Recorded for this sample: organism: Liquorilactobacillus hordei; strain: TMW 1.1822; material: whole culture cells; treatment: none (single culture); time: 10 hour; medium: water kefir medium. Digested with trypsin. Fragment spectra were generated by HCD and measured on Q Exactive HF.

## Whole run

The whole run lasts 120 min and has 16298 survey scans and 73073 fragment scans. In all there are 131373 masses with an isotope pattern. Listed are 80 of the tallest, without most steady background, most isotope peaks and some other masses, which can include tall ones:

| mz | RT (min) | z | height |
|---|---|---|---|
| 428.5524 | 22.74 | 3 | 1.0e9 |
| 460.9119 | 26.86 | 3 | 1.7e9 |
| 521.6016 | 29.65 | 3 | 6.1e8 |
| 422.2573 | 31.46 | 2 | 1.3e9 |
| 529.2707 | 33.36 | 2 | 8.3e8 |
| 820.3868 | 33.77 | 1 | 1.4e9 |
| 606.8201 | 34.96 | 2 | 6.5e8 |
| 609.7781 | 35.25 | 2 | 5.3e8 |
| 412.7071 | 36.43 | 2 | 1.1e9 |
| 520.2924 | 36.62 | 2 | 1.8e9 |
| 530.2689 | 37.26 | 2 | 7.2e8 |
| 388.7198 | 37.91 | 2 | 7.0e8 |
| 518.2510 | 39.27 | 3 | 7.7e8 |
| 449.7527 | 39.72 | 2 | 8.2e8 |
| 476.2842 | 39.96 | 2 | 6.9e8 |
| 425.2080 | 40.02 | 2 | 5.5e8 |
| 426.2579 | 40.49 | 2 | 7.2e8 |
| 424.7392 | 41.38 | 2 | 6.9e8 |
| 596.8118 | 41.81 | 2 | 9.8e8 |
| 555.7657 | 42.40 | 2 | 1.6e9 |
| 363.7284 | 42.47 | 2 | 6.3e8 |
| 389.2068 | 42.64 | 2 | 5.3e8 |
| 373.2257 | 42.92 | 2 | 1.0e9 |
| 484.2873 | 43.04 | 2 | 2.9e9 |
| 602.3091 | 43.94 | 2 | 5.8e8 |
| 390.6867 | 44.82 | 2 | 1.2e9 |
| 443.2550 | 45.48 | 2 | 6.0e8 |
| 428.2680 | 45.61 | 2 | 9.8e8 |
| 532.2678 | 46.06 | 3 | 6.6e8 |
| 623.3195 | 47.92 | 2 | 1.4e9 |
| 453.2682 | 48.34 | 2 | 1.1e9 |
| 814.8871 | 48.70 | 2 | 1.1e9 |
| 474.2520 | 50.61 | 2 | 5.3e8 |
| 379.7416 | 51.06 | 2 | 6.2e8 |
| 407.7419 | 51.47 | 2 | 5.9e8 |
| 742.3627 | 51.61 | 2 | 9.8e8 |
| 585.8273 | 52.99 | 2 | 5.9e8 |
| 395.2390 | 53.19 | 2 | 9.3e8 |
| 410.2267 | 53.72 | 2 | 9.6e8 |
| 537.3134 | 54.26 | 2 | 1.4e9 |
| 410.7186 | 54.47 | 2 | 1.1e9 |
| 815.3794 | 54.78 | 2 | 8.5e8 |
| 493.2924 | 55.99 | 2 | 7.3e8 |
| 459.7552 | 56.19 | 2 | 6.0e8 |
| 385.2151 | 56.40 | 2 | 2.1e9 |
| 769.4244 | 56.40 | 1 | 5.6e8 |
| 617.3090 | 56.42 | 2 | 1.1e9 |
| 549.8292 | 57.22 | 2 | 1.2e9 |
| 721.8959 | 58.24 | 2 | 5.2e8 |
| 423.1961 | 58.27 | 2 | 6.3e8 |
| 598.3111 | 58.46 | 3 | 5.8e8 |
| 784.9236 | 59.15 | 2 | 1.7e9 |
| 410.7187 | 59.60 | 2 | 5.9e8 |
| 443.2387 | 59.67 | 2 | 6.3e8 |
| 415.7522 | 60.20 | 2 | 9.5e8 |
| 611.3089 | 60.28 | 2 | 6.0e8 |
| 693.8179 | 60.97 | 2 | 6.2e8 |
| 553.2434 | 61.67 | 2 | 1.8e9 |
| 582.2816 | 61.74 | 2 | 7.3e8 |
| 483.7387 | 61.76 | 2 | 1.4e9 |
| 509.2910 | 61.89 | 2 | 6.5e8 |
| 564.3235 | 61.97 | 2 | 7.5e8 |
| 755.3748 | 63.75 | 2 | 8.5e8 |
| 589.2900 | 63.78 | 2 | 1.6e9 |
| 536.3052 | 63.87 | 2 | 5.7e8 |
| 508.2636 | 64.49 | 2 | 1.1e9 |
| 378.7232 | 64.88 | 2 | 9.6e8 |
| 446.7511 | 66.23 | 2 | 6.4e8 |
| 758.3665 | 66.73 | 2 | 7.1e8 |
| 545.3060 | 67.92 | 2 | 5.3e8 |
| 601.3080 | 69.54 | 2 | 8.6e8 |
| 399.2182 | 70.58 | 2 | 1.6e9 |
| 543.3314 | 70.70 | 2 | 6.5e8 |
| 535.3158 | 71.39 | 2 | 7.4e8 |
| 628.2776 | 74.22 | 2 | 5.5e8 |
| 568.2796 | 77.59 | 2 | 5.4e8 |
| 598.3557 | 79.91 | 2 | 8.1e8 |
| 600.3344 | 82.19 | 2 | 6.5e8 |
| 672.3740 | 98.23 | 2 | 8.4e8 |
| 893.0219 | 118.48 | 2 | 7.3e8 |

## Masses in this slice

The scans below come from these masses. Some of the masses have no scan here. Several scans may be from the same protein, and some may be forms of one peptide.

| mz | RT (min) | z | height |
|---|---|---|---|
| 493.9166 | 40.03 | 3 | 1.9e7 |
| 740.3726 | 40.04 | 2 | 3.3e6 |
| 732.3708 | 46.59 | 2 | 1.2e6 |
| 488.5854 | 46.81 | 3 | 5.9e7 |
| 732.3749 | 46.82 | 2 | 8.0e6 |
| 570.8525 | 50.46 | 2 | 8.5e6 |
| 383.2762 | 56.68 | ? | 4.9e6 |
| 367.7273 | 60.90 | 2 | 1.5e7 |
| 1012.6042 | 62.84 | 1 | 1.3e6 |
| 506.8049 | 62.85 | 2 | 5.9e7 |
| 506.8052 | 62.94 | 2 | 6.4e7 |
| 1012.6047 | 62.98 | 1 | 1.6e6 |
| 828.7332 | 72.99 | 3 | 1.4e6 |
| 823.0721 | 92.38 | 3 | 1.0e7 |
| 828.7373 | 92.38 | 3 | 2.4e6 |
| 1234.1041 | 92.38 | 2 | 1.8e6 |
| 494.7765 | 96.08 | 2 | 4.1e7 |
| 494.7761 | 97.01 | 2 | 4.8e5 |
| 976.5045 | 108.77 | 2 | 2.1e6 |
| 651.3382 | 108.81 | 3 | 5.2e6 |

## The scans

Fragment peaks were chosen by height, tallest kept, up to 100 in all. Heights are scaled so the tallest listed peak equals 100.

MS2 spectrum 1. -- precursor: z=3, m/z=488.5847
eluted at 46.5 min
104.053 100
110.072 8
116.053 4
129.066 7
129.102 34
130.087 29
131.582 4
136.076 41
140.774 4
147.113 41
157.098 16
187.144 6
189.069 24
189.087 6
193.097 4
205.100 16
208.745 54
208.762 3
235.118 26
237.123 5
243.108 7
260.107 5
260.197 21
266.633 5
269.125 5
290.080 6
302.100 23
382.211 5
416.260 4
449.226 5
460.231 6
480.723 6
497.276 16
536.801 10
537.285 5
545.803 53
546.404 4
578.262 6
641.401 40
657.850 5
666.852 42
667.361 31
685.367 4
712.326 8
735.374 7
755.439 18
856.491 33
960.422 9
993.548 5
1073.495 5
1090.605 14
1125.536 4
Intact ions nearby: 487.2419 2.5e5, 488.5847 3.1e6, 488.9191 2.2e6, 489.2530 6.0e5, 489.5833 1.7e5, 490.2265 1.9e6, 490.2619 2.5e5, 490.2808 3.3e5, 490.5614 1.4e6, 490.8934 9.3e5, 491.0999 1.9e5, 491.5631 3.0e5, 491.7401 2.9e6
Marked peaks: 147.11 -> y1 +K; 260.20 -> y2 +I; 187.14 -> y3^2+ +L; 641.40 -> y6 +PGN; 755.44 -> y7 +N; 856.49 -> y8 +T; 993.55 -> y9 +H; 497.28 -> y9^2+; 1090.61 -> y10 +P; 545.80 -> y10^2+; 666.85 -> y13^2+ +GAN; 189.07 -> b2 +MG; 260.11 -> b3 +A; 129.10 -> y1-H2O; 130.09 -> y1-NH3; 536.80 -> y10-H2O^2+; 537.29 -> y10-NH3^2+; 657.85 -> y13-H2O^2+; 129.07 -> int GA; 235.12 -> int PH; 243.11 -> int GAN; 269.13 -> int NPG; 382.21 -> int PGNL; 104.05 -> imm M; 110.07 -> imm H
Shortlist:
- MGANPHTNPGNLIK: secure

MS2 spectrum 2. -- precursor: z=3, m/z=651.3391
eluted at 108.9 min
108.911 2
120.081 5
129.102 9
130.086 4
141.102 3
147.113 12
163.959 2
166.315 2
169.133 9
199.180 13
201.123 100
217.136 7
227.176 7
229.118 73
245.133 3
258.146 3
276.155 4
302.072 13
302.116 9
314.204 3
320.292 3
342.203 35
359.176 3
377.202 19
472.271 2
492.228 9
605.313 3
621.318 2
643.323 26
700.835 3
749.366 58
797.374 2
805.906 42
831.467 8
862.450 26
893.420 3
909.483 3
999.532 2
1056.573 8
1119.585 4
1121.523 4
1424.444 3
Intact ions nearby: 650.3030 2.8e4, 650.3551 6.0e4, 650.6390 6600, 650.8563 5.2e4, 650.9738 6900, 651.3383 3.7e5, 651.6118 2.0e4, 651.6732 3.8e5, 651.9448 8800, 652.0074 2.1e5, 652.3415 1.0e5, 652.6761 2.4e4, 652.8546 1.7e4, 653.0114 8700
Marked peaks: 147.11 -> y1 +K; 276.16 -> y2 +E; 377.20 -> y3 +T; 492.23 -> y4 +D; 605.31 -> y5 +I; 643.32 -> y10^2+; 700.84 -> y11^2+ +D; 749.37 -> y12^2+ +P; 805.91 -> y13^2+ +L; 862.45 -> y14^2+ +I; 229.12 -> b2 +DL; 342.20 -> b3 +I; 129.10 -> y1-H2O; 130.09 -> y1-NH3; 258.15 -> y2-H2O; 201.12 -> a2; 314.20 -> a3; 199.18 -> int LI-CO; 227.18 -> int LI; 120.08 -> imm F
Shortlist:
- DLILPDFRDYVIDTEK: secure

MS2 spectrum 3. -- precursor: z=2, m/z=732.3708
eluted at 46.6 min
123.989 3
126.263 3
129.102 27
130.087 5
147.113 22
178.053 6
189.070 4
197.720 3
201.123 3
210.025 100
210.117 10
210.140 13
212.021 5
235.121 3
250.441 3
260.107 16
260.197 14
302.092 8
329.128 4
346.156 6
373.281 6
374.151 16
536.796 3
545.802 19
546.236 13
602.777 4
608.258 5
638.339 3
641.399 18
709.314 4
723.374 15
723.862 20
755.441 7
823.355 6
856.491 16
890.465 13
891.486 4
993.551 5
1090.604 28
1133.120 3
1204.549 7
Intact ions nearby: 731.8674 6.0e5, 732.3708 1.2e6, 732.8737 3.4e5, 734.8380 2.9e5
The same neutral mass as scan 1, in a different charge state and at about the same time. The peaks in common include scan 1's y1, y2, y6, y7, y8, y9, y10 and y10^2+.
Marked peaks: 147.11 -> y1 +K; 260.20 -> y2 +I; 373.28 -> y3 +L; 641.40 -> y6 +PGN; 755.44 -> y7 +N; 856.49 -> y8 +T; 993.55 -> y9 +H; 1090.60 -> y10 +P; 545.80 -> y10^2+; 638.34 -> y12^2+ +AN; 189.07 -> b2 +MG; 260.11 -> b3 +A; 374.15 -> b4 +N; 608.26 -> b6 +PH; 709.31 -> b7 +T; 823.36 -> b8 +N; 546.24 -> b11^2+ +PGN; 1204.55 -> b12 +L; 602.78 -> b12^2+; 129.10 -> y1-H2O; 130.09 -> y1-NH3; 536.80 -> y10-H2O^2+; 346.16 -> b7-H2O^2+; 723.37 -> p-H2O^2+; 723.86 -> p-NH3^2+; 235.12 -> int PH
Shortlist:
- MGANPHTNPGNLIK: secure

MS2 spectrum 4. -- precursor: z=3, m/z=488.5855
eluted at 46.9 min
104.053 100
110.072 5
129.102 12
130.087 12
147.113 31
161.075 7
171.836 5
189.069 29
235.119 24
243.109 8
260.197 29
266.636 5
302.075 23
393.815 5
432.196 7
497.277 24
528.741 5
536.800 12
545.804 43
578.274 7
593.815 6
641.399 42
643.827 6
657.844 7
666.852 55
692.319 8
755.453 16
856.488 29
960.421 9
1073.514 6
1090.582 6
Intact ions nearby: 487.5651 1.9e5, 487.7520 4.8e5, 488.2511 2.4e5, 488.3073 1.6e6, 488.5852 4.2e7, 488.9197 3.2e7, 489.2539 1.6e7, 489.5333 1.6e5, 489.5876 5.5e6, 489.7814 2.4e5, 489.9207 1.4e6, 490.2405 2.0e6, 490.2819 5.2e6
The same precursor as scan 1 and at about the same time. The peaks in common include that scan's b2, y1, y2, y6, y8, y9^2+, y10^2+ and y13^2+.
Marked peaks: 147.11 -> y1 +K; 260.20 -> y2 +I; 641.40 -> y6; 856.49 -> y8 +TN; 497.28 -> y9^2+ +H; 545.80 -> y10^2+ +P; 666.85 -> y13^2+ +GAN; 189.07 -> b2 +MG; 129.10 -> y1-H2O; 130.09 -> y1-NH3; 536.80 -> y10-H2O^2+; 593.82 -> y11-H2O^2+; 657.84 -> y13-H2O^2+; 161.08 -> a2; 235.12 -> int PH; 243.11 -> int GAN; 104.05 -> imm M; 110.07 -> imm H
Shortlist:
- MGANPHTNPGNLIK: secure

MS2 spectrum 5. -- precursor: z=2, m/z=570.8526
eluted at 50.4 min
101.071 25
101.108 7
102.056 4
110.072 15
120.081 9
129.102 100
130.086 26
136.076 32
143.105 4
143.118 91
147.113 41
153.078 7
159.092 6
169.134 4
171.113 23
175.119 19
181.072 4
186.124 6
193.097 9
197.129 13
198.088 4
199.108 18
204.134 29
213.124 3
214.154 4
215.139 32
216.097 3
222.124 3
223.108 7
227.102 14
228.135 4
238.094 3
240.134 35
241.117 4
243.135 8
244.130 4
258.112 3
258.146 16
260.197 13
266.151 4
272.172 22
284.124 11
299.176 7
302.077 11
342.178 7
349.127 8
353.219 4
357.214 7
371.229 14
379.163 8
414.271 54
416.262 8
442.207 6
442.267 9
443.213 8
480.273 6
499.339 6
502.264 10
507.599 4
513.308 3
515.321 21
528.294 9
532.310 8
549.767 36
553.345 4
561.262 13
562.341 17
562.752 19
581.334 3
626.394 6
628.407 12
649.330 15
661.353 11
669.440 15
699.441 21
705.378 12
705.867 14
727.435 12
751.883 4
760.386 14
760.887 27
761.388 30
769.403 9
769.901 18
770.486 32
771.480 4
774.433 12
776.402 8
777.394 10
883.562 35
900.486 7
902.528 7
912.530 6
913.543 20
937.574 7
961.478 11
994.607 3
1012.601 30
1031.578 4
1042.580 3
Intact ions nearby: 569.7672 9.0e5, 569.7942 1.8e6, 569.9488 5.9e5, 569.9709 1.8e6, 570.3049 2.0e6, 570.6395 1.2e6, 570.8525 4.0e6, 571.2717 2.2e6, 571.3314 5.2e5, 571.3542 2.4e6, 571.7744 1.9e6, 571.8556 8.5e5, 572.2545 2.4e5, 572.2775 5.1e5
Marked peaks: 147.11 -> y1 +K; 204.13 -> y2 +G; 414.27 -> y4 +PI; 515.32 -> y5 +T; 628.41 -> y6 +I; 699.44 -> y7 +A; 770.49 -> y8 +A; 883.56 -> y9 +I; 1012.60 -> y10 +E; 258.15 -> b2 +KE; 371.23 -> b3 +I; 442.27 -> b4 +A; 513.31 -> b5 +A; 626.39 -> b6 +I; 727.44 -> b7 +T; 937.57 -> b9 +PI; 994.61 -> b10 +G; 129.10 -> y1-H2O; 130.09 -> y1-NH3; 186.12 -> y2-H2O; 240.13 -> b2-H2O; 241.12 -> b2-NH3; 353.22 -> b3-H2O; 101.11 -> a1; 562.34 -> p-NH3^2+; 357.21 -> int AAIT; 102.06 -> imm E
Shortlist:
- KEIAAITPIGK: secure
Further peaks fit a co-eluting peptide: AVQSYQEKIENGTIK (3+, m/z 569.97): 171.11 -> b2; 260.20 -> y2; 532.31 -> y5; 661.35 -> y6; 774.43 -> y7; 902.53 -> y8; 1031.58 -> y9

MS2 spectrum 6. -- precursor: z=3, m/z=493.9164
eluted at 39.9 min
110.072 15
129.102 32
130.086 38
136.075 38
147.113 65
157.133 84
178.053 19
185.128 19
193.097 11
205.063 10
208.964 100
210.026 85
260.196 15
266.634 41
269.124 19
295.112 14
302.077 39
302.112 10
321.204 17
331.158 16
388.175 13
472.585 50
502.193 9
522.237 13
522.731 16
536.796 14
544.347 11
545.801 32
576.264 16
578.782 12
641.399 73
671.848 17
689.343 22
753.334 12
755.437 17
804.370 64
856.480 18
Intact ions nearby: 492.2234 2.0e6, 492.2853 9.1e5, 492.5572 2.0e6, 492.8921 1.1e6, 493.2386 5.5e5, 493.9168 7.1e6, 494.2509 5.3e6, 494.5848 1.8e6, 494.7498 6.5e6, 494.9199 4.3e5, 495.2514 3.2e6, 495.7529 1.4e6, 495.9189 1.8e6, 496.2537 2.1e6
Compared with scan 4, the neutral mass is about 15.99 Da heavier. Shared peaks include that scan's y1, y2, y6, y8 and y10^2+. Moved by the same mass: scan 4's b2 to 205.06.
Marked peaks: 147.11 -> y1 +K; 260.20 -> y2 +I; 544.35 -> y5 +GNL; 641.40 -> y6 +P; 321.20 -> y6^2+; 755.44 -> y7 +N; 856.48 -> y8 +T; 545.80 -> y10^2+ +PH; 205.06 -> b2 +M[Oxidation]G; 129.10 -> y1-H2O; 130.09 -> y1-NH3; 536.80 -> y10-H2O^2+; 472.59 -> p-CH4SO^3+; 269.12 -> int NPG; 110.07 -> imm H
Shortlist:
- M[Oxidation]GANPHTNPGNLIK: secure

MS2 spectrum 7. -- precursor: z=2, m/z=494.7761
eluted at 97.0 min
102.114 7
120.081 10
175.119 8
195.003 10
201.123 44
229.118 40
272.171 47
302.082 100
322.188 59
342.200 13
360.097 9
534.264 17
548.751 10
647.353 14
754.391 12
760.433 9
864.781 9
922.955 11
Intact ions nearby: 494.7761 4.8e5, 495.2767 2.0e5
Marked peaks: 175.12 -> y1 +R; 322.19 -> y2 +F; 534.26 -> y4 +PD; 647.35 -> y5 +L; 760.43 -> y6 +I; 229.12 -> b2 +DL; 342.20 -> b3 +I; 201.12 -> a2; 120.08 -> imm F
Shortlist:
- DLILPDFR: secure

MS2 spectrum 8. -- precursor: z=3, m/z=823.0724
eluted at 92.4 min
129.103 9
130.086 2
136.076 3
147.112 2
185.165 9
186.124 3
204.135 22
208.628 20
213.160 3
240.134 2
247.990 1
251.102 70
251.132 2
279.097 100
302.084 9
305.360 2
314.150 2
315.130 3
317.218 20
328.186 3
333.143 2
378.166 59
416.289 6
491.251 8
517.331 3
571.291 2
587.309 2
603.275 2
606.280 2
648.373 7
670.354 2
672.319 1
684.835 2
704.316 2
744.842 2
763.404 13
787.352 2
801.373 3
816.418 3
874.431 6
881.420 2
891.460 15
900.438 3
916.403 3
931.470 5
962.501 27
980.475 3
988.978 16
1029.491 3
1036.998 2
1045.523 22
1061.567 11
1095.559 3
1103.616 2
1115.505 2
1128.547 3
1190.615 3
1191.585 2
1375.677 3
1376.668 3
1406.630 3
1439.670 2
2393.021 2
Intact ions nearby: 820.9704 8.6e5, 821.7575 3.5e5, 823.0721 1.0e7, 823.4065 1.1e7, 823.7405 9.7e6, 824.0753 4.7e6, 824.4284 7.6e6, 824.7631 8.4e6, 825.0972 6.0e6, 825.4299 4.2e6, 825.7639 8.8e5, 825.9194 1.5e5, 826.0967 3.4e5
Marked peaks: 147.11 -> y1 +K; 204.14 -> y2 +G; 317.22 -> y3 +L; 416.29 -> y4 +V; 517.33 -> y5 +T; 648.37 -> y6 +M; 763.40 -> y7 +D; 891.46 -> y8 +Q; 962.50 -> y9 +A; 1061.57 -> y10 +V; 1190.62 -> y11 +E; 1375.68 -> y13 +GQ; 816.42 -> y15^2+ +KQ; 931.47 -> y17^2+ +TE; 988.98 -> y18^2+ +D; 1045.52 -> y19^2+ +I; 279.10 -> b2 +DY; 378.17 -> b3 +V; 491.25 -> b4 +I; 606.28 -> b5 +D; 1406.63 -> b12; 129.10 -> y1-H2O; 130.09 -> y1-NH3; 186.12 -> y2-H2O; 874.43 -> y8-NH3; 980.48 -> y18-NH3^2+; 1037.00 -> y19-NH3^2+; 744.84 -> b13-NH3^2+; 251.10 -> a2; 185.17 -> int VI-CO; 213.16 -> int VI; 315.13 -> int GQE; 328.19 -> int VID; 136.08 -> imm Y
Shortlist:
- DYVIDTEKQGQEVAQDMTVLGK: secure

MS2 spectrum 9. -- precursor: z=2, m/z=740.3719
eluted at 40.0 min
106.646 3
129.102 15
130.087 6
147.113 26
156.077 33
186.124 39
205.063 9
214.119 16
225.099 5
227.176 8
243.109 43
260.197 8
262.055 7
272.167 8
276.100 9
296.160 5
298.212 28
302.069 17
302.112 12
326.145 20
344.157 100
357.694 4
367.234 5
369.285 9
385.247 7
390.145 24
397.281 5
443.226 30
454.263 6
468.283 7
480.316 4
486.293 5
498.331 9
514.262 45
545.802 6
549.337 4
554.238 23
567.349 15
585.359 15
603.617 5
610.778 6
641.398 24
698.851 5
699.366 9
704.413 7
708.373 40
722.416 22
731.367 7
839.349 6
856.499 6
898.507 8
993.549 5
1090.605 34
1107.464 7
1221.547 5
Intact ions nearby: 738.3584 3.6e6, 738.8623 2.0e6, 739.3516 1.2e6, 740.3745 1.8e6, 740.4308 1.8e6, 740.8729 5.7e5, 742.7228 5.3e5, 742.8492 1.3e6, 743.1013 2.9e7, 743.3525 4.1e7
Same neutral mass as scan 6, in a different charge state and at about the same time. Recurring here: that scan's b2, y1, y2, y6, y8 and y10^2+.
Marked peaks: 147.11 -> y1 +K; 260.20 -> y2 +I; 641.40 -> y6; 856.50 -> y8 +TN; 993.55 -> y9 +H; 1090.61 -> y10 +P; 545.80 -> y10^2+; 205.06 -> b2 +M[Oxidation]G; 276.10 -> b3 +A; 390.15 -> b4 +N; 839.35 -> b8; 1107.46 -> b11 +PGN; 554.24 -> b11^2+; 610.78 -> b12^2+ +L; 129.10 -> y1-H2O; 130.09 -> y1-NH3; 326.15 -> b4-CH4SO; 708.37 -> p-CH4SO^2+; 731.37 -> p-H2O^2+; 243.11 -> int GAN
Shortlist:
- M[Oxidation]GANPHTNPGNLIK: secure

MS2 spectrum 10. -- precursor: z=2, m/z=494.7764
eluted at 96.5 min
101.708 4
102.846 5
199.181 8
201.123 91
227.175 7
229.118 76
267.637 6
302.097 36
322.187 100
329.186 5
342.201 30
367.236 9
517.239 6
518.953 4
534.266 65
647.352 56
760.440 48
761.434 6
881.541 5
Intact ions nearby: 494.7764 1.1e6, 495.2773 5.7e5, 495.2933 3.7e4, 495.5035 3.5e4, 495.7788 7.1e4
Same precursor as scan 7 and at about the same time. The peaks in common include that scan's b2, b3, y2, y4, y5 and y6.
Marked peaks: 322.19 -> y2 +FR; 534.27 -> y4 +PD; 267.64 -> y4^2+; 647.35 -> y5 +L; 760.44 -> y6 +I; 229.12 -> b2 +DL; 342.20 -> b3 +I; 517.24 -> y4-NH3; 201.12 -> a2; 199.18 -> int LI-CO; 227.18 -> int LI
Shortlist:
- DLILPDFR: secure

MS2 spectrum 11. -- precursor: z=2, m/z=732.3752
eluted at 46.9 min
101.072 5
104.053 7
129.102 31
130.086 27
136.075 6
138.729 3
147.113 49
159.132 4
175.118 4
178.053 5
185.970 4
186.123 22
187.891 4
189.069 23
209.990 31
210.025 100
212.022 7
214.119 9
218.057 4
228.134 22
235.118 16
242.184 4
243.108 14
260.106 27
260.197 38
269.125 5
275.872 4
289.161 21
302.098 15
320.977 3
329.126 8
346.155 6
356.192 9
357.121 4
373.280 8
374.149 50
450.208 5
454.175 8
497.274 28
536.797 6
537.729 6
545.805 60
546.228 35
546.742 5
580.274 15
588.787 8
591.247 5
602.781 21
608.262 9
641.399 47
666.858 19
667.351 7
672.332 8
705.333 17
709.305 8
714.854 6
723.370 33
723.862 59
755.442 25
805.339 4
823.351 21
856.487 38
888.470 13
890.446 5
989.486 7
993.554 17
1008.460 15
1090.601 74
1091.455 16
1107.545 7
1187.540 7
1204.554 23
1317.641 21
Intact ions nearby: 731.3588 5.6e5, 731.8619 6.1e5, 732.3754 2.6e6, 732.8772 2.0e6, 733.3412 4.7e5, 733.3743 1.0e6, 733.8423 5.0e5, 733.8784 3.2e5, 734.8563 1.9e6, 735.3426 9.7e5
Same neutral mass as scan 4, at another charge and at about the same time. The peaks in common include that scan's b2, y1, y2, y6, y8, y9^2+, y10^2+ and y13^2+.
Marked peaks: 147.11 -> y1 +K; 260.20 -> y2 +I; 373.28 -> y3 +L; 641.40 -> y6 +PGN; 755.44 -> y7 +N; 856.49 -> y8 +T; 993.55 -> y9 +H; 497.27 -> y9^2+; 1090.60 -> y10 +P; 545.81 -> y10^2+; 666.86 -> y13^2+ +GAN; 189.07 -> b2 +MG; 260.11 -> b3 +A; 374.15 -> b4 +N; 608.26 -> b6 +PH; 709.31 -> b7 +T; 823.35 -> b8 +N; 1204.55 -> b12; 602.78 -> b12^2+; 1317.64 -> b13 +I; 129.10 -> y1-H2O; 130.09 -> y1-NH3; 242.18 -> y2-H2O; 536.80 -> y10-H2O^2+; 357.12 -> b4-NH3; 454.18 -> b5-NH3; 346.16 -> b7-H2O^2+; 805.34 -> b8-H2O; 537.73 -> b11-NH3^2+; 1187.54 -> b12-NH3; 723.37 -> p-H2O^2+; 723.86 -> p-NH3^2+; 228.13 -> int NL; 235.12 -> int PH; 243.11 -> int GAN; 269.13 -> int NPG; 450.21 -> int NPHT; 104.05 -> imm M
Shortlist:
- MGANPHTNPGNLIK: secure

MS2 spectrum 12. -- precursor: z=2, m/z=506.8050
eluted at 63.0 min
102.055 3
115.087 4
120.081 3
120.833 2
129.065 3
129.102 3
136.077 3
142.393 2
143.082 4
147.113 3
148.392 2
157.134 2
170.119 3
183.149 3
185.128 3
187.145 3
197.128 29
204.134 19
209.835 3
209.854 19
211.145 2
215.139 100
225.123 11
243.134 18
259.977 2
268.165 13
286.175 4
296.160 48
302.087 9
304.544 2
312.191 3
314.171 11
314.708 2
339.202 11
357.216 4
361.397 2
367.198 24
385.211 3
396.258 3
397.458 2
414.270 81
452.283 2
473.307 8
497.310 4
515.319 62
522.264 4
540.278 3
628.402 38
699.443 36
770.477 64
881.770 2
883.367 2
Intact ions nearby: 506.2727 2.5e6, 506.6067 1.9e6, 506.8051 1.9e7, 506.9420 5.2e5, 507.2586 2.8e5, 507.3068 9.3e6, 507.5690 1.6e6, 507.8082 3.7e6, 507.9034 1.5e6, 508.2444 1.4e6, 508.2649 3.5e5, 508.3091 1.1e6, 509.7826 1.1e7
Against scan 5, this peptide measures about 128.10 Da lighter. The peaks in common include scan 5's y1, y2, y4, y5, y6, y7 and y8. Moved by the same mass: that scan's b3 to 243.13 (b2 here), b4 to 314.17 (b3 here), b5 to 385.21 (b4 here).
Marked peaks: 147.11 -> y1 +K; 204.13 -> y2 +G; 414.27 -> y4 +PI; 515.32 -> y5 +T; 628.40 -> y6 +I; 314.71 -> y6^2+; 699.44 -> y7 +A; 770.48 -> y8 +A; 243.13 -> b2 +EI; 314.17 -> b3 +A; 385.21 -> b4 +A; 129.10 -> y1-H2O; 396.26 -> y4-H2O; 497.31 -> y5-H2O; 225.12 -> b2-H2O; 296.16 -> b3-H2O; 367.20 -> b4-H2O; 102.06 -> a1; 215.14 -> a2; 286.18 -> a3; 357.22 -> a4; 115.09 -> int AA-CO; 143.08 -> int AA; 157.13 -> int IA-CO; 183.15 -> int PI-CO; 185.13 -> int IA; 211.15 -> int PI; 268.17 -> int PIG; 312.19 -> int ITP
Shortlist:
- EIAAITPIGK: secure

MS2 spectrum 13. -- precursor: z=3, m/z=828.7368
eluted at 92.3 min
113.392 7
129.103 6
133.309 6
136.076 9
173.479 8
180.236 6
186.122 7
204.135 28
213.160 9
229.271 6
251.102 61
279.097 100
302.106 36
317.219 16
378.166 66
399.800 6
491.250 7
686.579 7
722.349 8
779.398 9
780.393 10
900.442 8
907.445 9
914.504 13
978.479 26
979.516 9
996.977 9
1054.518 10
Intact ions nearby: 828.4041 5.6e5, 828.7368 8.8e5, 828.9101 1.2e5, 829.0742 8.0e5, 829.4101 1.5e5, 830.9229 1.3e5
Marked peaks: 204.14 -> y2 +GK; 317.22 -> y3 +L; 779.40 -> y7; 907.45 -> y8 +Q; 978.48 -> y9 +A; 996.98 -> y18^2+; 279.10 -> b2 +DY; 378.17 -> b3 +V; 491.25 -> b4 +I; 129.10 -> y1-H2O; 186.12 -> y2-H2O; 251.10 -> a2; 213.16 -> int VI; 136.08 -> imm Y
Shortlist:
- DYVIDTEKQGQEVAQDM[Oxidation]TVLGK isolated at M+1: probable

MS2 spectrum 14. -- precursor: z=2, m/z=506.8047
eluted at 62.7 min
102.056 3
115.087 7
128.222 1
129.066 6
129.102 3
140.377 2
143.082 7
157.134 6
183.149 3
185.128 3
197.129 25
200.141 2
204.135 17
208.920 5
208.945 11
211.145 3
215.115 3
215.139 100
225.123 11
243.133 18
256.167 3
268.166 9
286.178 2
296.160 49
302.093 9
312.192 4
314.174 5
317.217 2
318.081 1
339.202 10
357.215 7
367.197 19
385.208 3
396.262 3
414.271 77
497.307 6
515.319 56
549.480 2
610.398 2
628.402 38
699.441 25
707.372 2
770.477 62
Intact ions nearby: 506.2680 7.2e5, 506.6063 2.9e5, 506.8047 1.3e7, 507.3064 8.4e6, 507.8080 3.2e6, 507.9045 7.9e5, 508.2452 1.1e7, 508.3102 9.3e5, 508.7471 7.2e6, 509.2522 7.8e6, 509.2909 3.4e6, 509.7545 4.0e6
Same precursor as scan 12 and at about the same time. Shared peaks include that scan's b3, b4, y2, y4, y5, y6, y7 and y8.
Marked peaks: 204.14 -> y2 +GK; 317.22 -> y3 +I; 414.27 -> y4 +P; 515.32 -> y5 +T; 628.40 -> y6 +I; 699.44 -> y7 +A; 770.48 -> y8 +A; 243.13 -> b2 +EI; 314.17 -> b3 +A; 385.21 -> b4 +A; 129.10 -> y1-H2O; 396.26 -> y4-H2O; 497.31 -> y5-H2O; 610.40 -> y6-H2O; 225.12 -> b2-H2O; 296.16 -> b3-H2O; 367.20 -> b4-H2O; 102.06 -> a1; 215.14 -> a2; 286.18 -> a3; 357.22 -> a4; 115.09 -> int AA-CO; 143.08 -> int AA; 157.13 -> int IA-CO; 183.15 -> int PI-CO; 185.13 -> int IA; 211.15 -> int PI; 256.17 -> int IAA; 268.17 -> int PIG; 312.19 -> int ITP
Shortlist:
- EIAAITPIGK: secure

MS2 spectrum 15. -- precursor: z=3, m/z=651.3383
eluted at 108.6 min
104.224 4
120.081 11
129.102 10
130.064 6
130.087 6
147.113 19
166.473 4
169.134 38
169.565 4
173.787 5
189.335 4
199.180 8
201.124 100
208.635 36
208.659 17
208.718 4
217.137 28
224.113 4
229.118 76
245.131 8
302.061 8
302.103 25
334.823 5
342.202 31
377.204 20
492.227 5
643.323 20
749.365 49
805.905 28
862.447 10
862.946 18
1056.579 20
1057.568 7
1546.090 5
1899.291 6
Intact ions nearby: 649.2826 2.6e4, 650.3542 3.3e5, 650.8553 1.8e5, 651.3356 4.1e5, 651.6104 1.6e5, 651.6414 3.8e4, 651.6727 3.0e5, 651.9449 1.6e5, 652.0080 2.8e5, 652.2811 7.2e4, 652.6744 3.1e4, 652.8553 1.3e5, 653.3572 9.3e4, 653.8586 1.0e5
The same precursor as scan 2 and at about the same time. Recurring here: that scan's b3, y1, y3, y4, y10^2+, y12^2+, y13^2+ and y14^2+.
Marked peaks: 147.11 -> y1 +K; 377.20 -> y3 +TE; 492.23 -> y4 +D; 643.32 -> y10^2+; 749.37 -> y12^2+ +PD; 805.91 -> y13^2+ +L; 862.45 -> y14^2+ +I; 229.12 -> b2 +DL; 342.20 -> b3 +I; 129.10 -> y1-H2O; 130.09 -> y1-NH3; 201.12 -> a2; 120.08 -> imm F; 862.95 -> y14^2+ isotope
Shortlist:
- DLILPDFRDYVIDTEK: probable

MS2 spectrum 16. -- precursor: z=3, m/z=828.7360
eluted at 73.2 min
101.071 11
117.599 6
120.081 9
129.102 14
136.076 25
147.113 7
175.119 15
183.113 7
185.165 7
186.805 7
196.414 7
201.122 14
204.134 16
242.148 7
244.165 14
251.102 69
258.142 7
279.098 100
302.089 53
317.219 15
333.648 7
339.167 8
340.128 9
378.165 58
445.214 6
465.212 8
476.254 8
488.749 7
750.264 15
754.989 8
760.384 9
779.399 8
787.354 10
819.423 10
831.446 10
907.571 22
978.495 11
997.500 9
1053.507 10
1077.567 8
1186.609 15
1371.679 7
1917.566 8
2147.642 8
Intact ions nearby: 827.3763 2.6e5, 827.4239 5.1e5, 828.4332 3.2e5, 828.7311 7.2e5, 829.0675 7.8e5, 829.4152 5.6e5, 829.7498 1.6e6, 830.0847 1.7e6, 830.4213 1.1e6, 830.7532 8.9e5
Marked peaks: 147.11 -> y1 +K; 204.13 -> y2 +G; 317.22 -> y3 +L; 779.40 -> y7; 978.50 -> y9 +AQ; 1077.57 -> y10 +V; 760.38 -> y14^2+; 279.10 -> b2 +DY; 378.17 -> b3 +V; 129.10 -> y1-H2O; 251.10 -> a2; 183.11 -> int TV-H2O; 201.12 -> int TV; 101.07 -> imm Q; 136.08 -> imm Y
Shortlist:
- DYVIDTEKQGQEVAQDM[Oxidation]TVLGK isolated at M+1: probable

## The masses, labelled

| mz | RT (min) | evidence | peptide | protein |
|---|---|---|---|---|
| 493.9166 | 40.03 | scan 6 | M[Oxidation]GANPHTNPGNLIK | Probable phosphoketolase (A0A3Q8CC37) |
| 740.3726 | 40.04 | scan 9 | M[Oxidation]GANPHTNPGNLIK | Probable phosphoketolase (A0A3Q8CC37) |
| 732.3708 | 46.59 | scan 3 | MGANPHTNPGNLIK | Probable phosphoketolase (A0A3Q8CC37) |
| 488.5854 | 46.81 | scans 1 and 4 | MGANPHTNPGNLIK | Probable phosphoketolase (A0A3Q8CC37) |
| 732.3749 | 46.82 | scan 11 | MGANPHTNPGNLIK | Probable phosphoketolase (A0A3Q8CC37) |
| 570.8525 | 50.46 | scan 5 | KEIAAITPIGK | Probable phosphoketolase (A0A3Q8CC37) |
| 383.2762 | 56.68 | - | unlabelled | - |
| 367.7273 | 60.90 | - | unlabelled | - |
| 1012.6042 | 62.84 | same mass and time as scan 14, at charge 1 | EIAAITPIGK | Probable phosphoketolase (A0A3Q8CC37) |
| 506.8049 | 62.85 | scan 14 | EIAAITPIGK | Probable phosphoketolase (A0A3Q8CC37) |
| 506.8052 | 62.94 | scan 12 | EIAAITPIGK | Probable phosphoketolase (A0A3Q8CC37) |
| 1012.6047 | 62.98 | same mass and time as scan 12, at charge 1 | EIAAITPIGK | Probable phosphoketolase (A0A3Q8CC37) |
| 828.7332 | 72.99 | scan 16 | DYVIDTEKQGQEVAQDM[Oxidation]TVLGK isolated at M+1 | Probable phosphoketolase (A0A3Q8CC37) |
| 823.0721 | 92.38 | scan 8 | DYVIDTEKQGQEVAQDMTVLGK | Probable phosphoketolase (A0A3Q8CC37) |
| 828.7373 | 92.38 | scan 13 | DYVIDTEKQGQEVAQDM[Oxidation]TVLGK isolated at M+1 | Probable phosphoketolase (A0A3Q8CC37) |
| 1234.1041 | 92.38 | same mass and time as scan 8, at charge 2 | DYVIDTEKQGQEVAQDMTVLGK | Probable phosphoketolase (A0A3Q8CC37) |
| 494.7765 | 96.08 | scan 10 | DLILPDFR | Probable phosphoketolase (A0A3Q8CC37) |
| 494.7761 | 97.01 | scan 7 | DLILPDFR | Probable phosphoketolase (A0A3Q8CC37) |
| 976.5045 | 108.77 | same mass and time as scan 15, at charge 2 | DLILPDFRDYVIDTEK | Probable phosphoketolase (A0A3Q8CC37) |
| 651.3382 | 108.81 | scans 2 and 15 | DLILPDFRDYVIDTEK | Probable phosphoketolase (A0A3Q8CC37) |

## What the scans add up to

- Scans 1, 2, 3, 4, 5, 6, 7, 8, 9, 10, 11, 12, 13, 14, 15 and 16: 6 peptides of Probable phosphoketolase (BSQ49_05445, A0A3Q8CC37, Liquorilactobacillus hordei). These scans cover residues 344-354 and 357-400 of its 789 residues.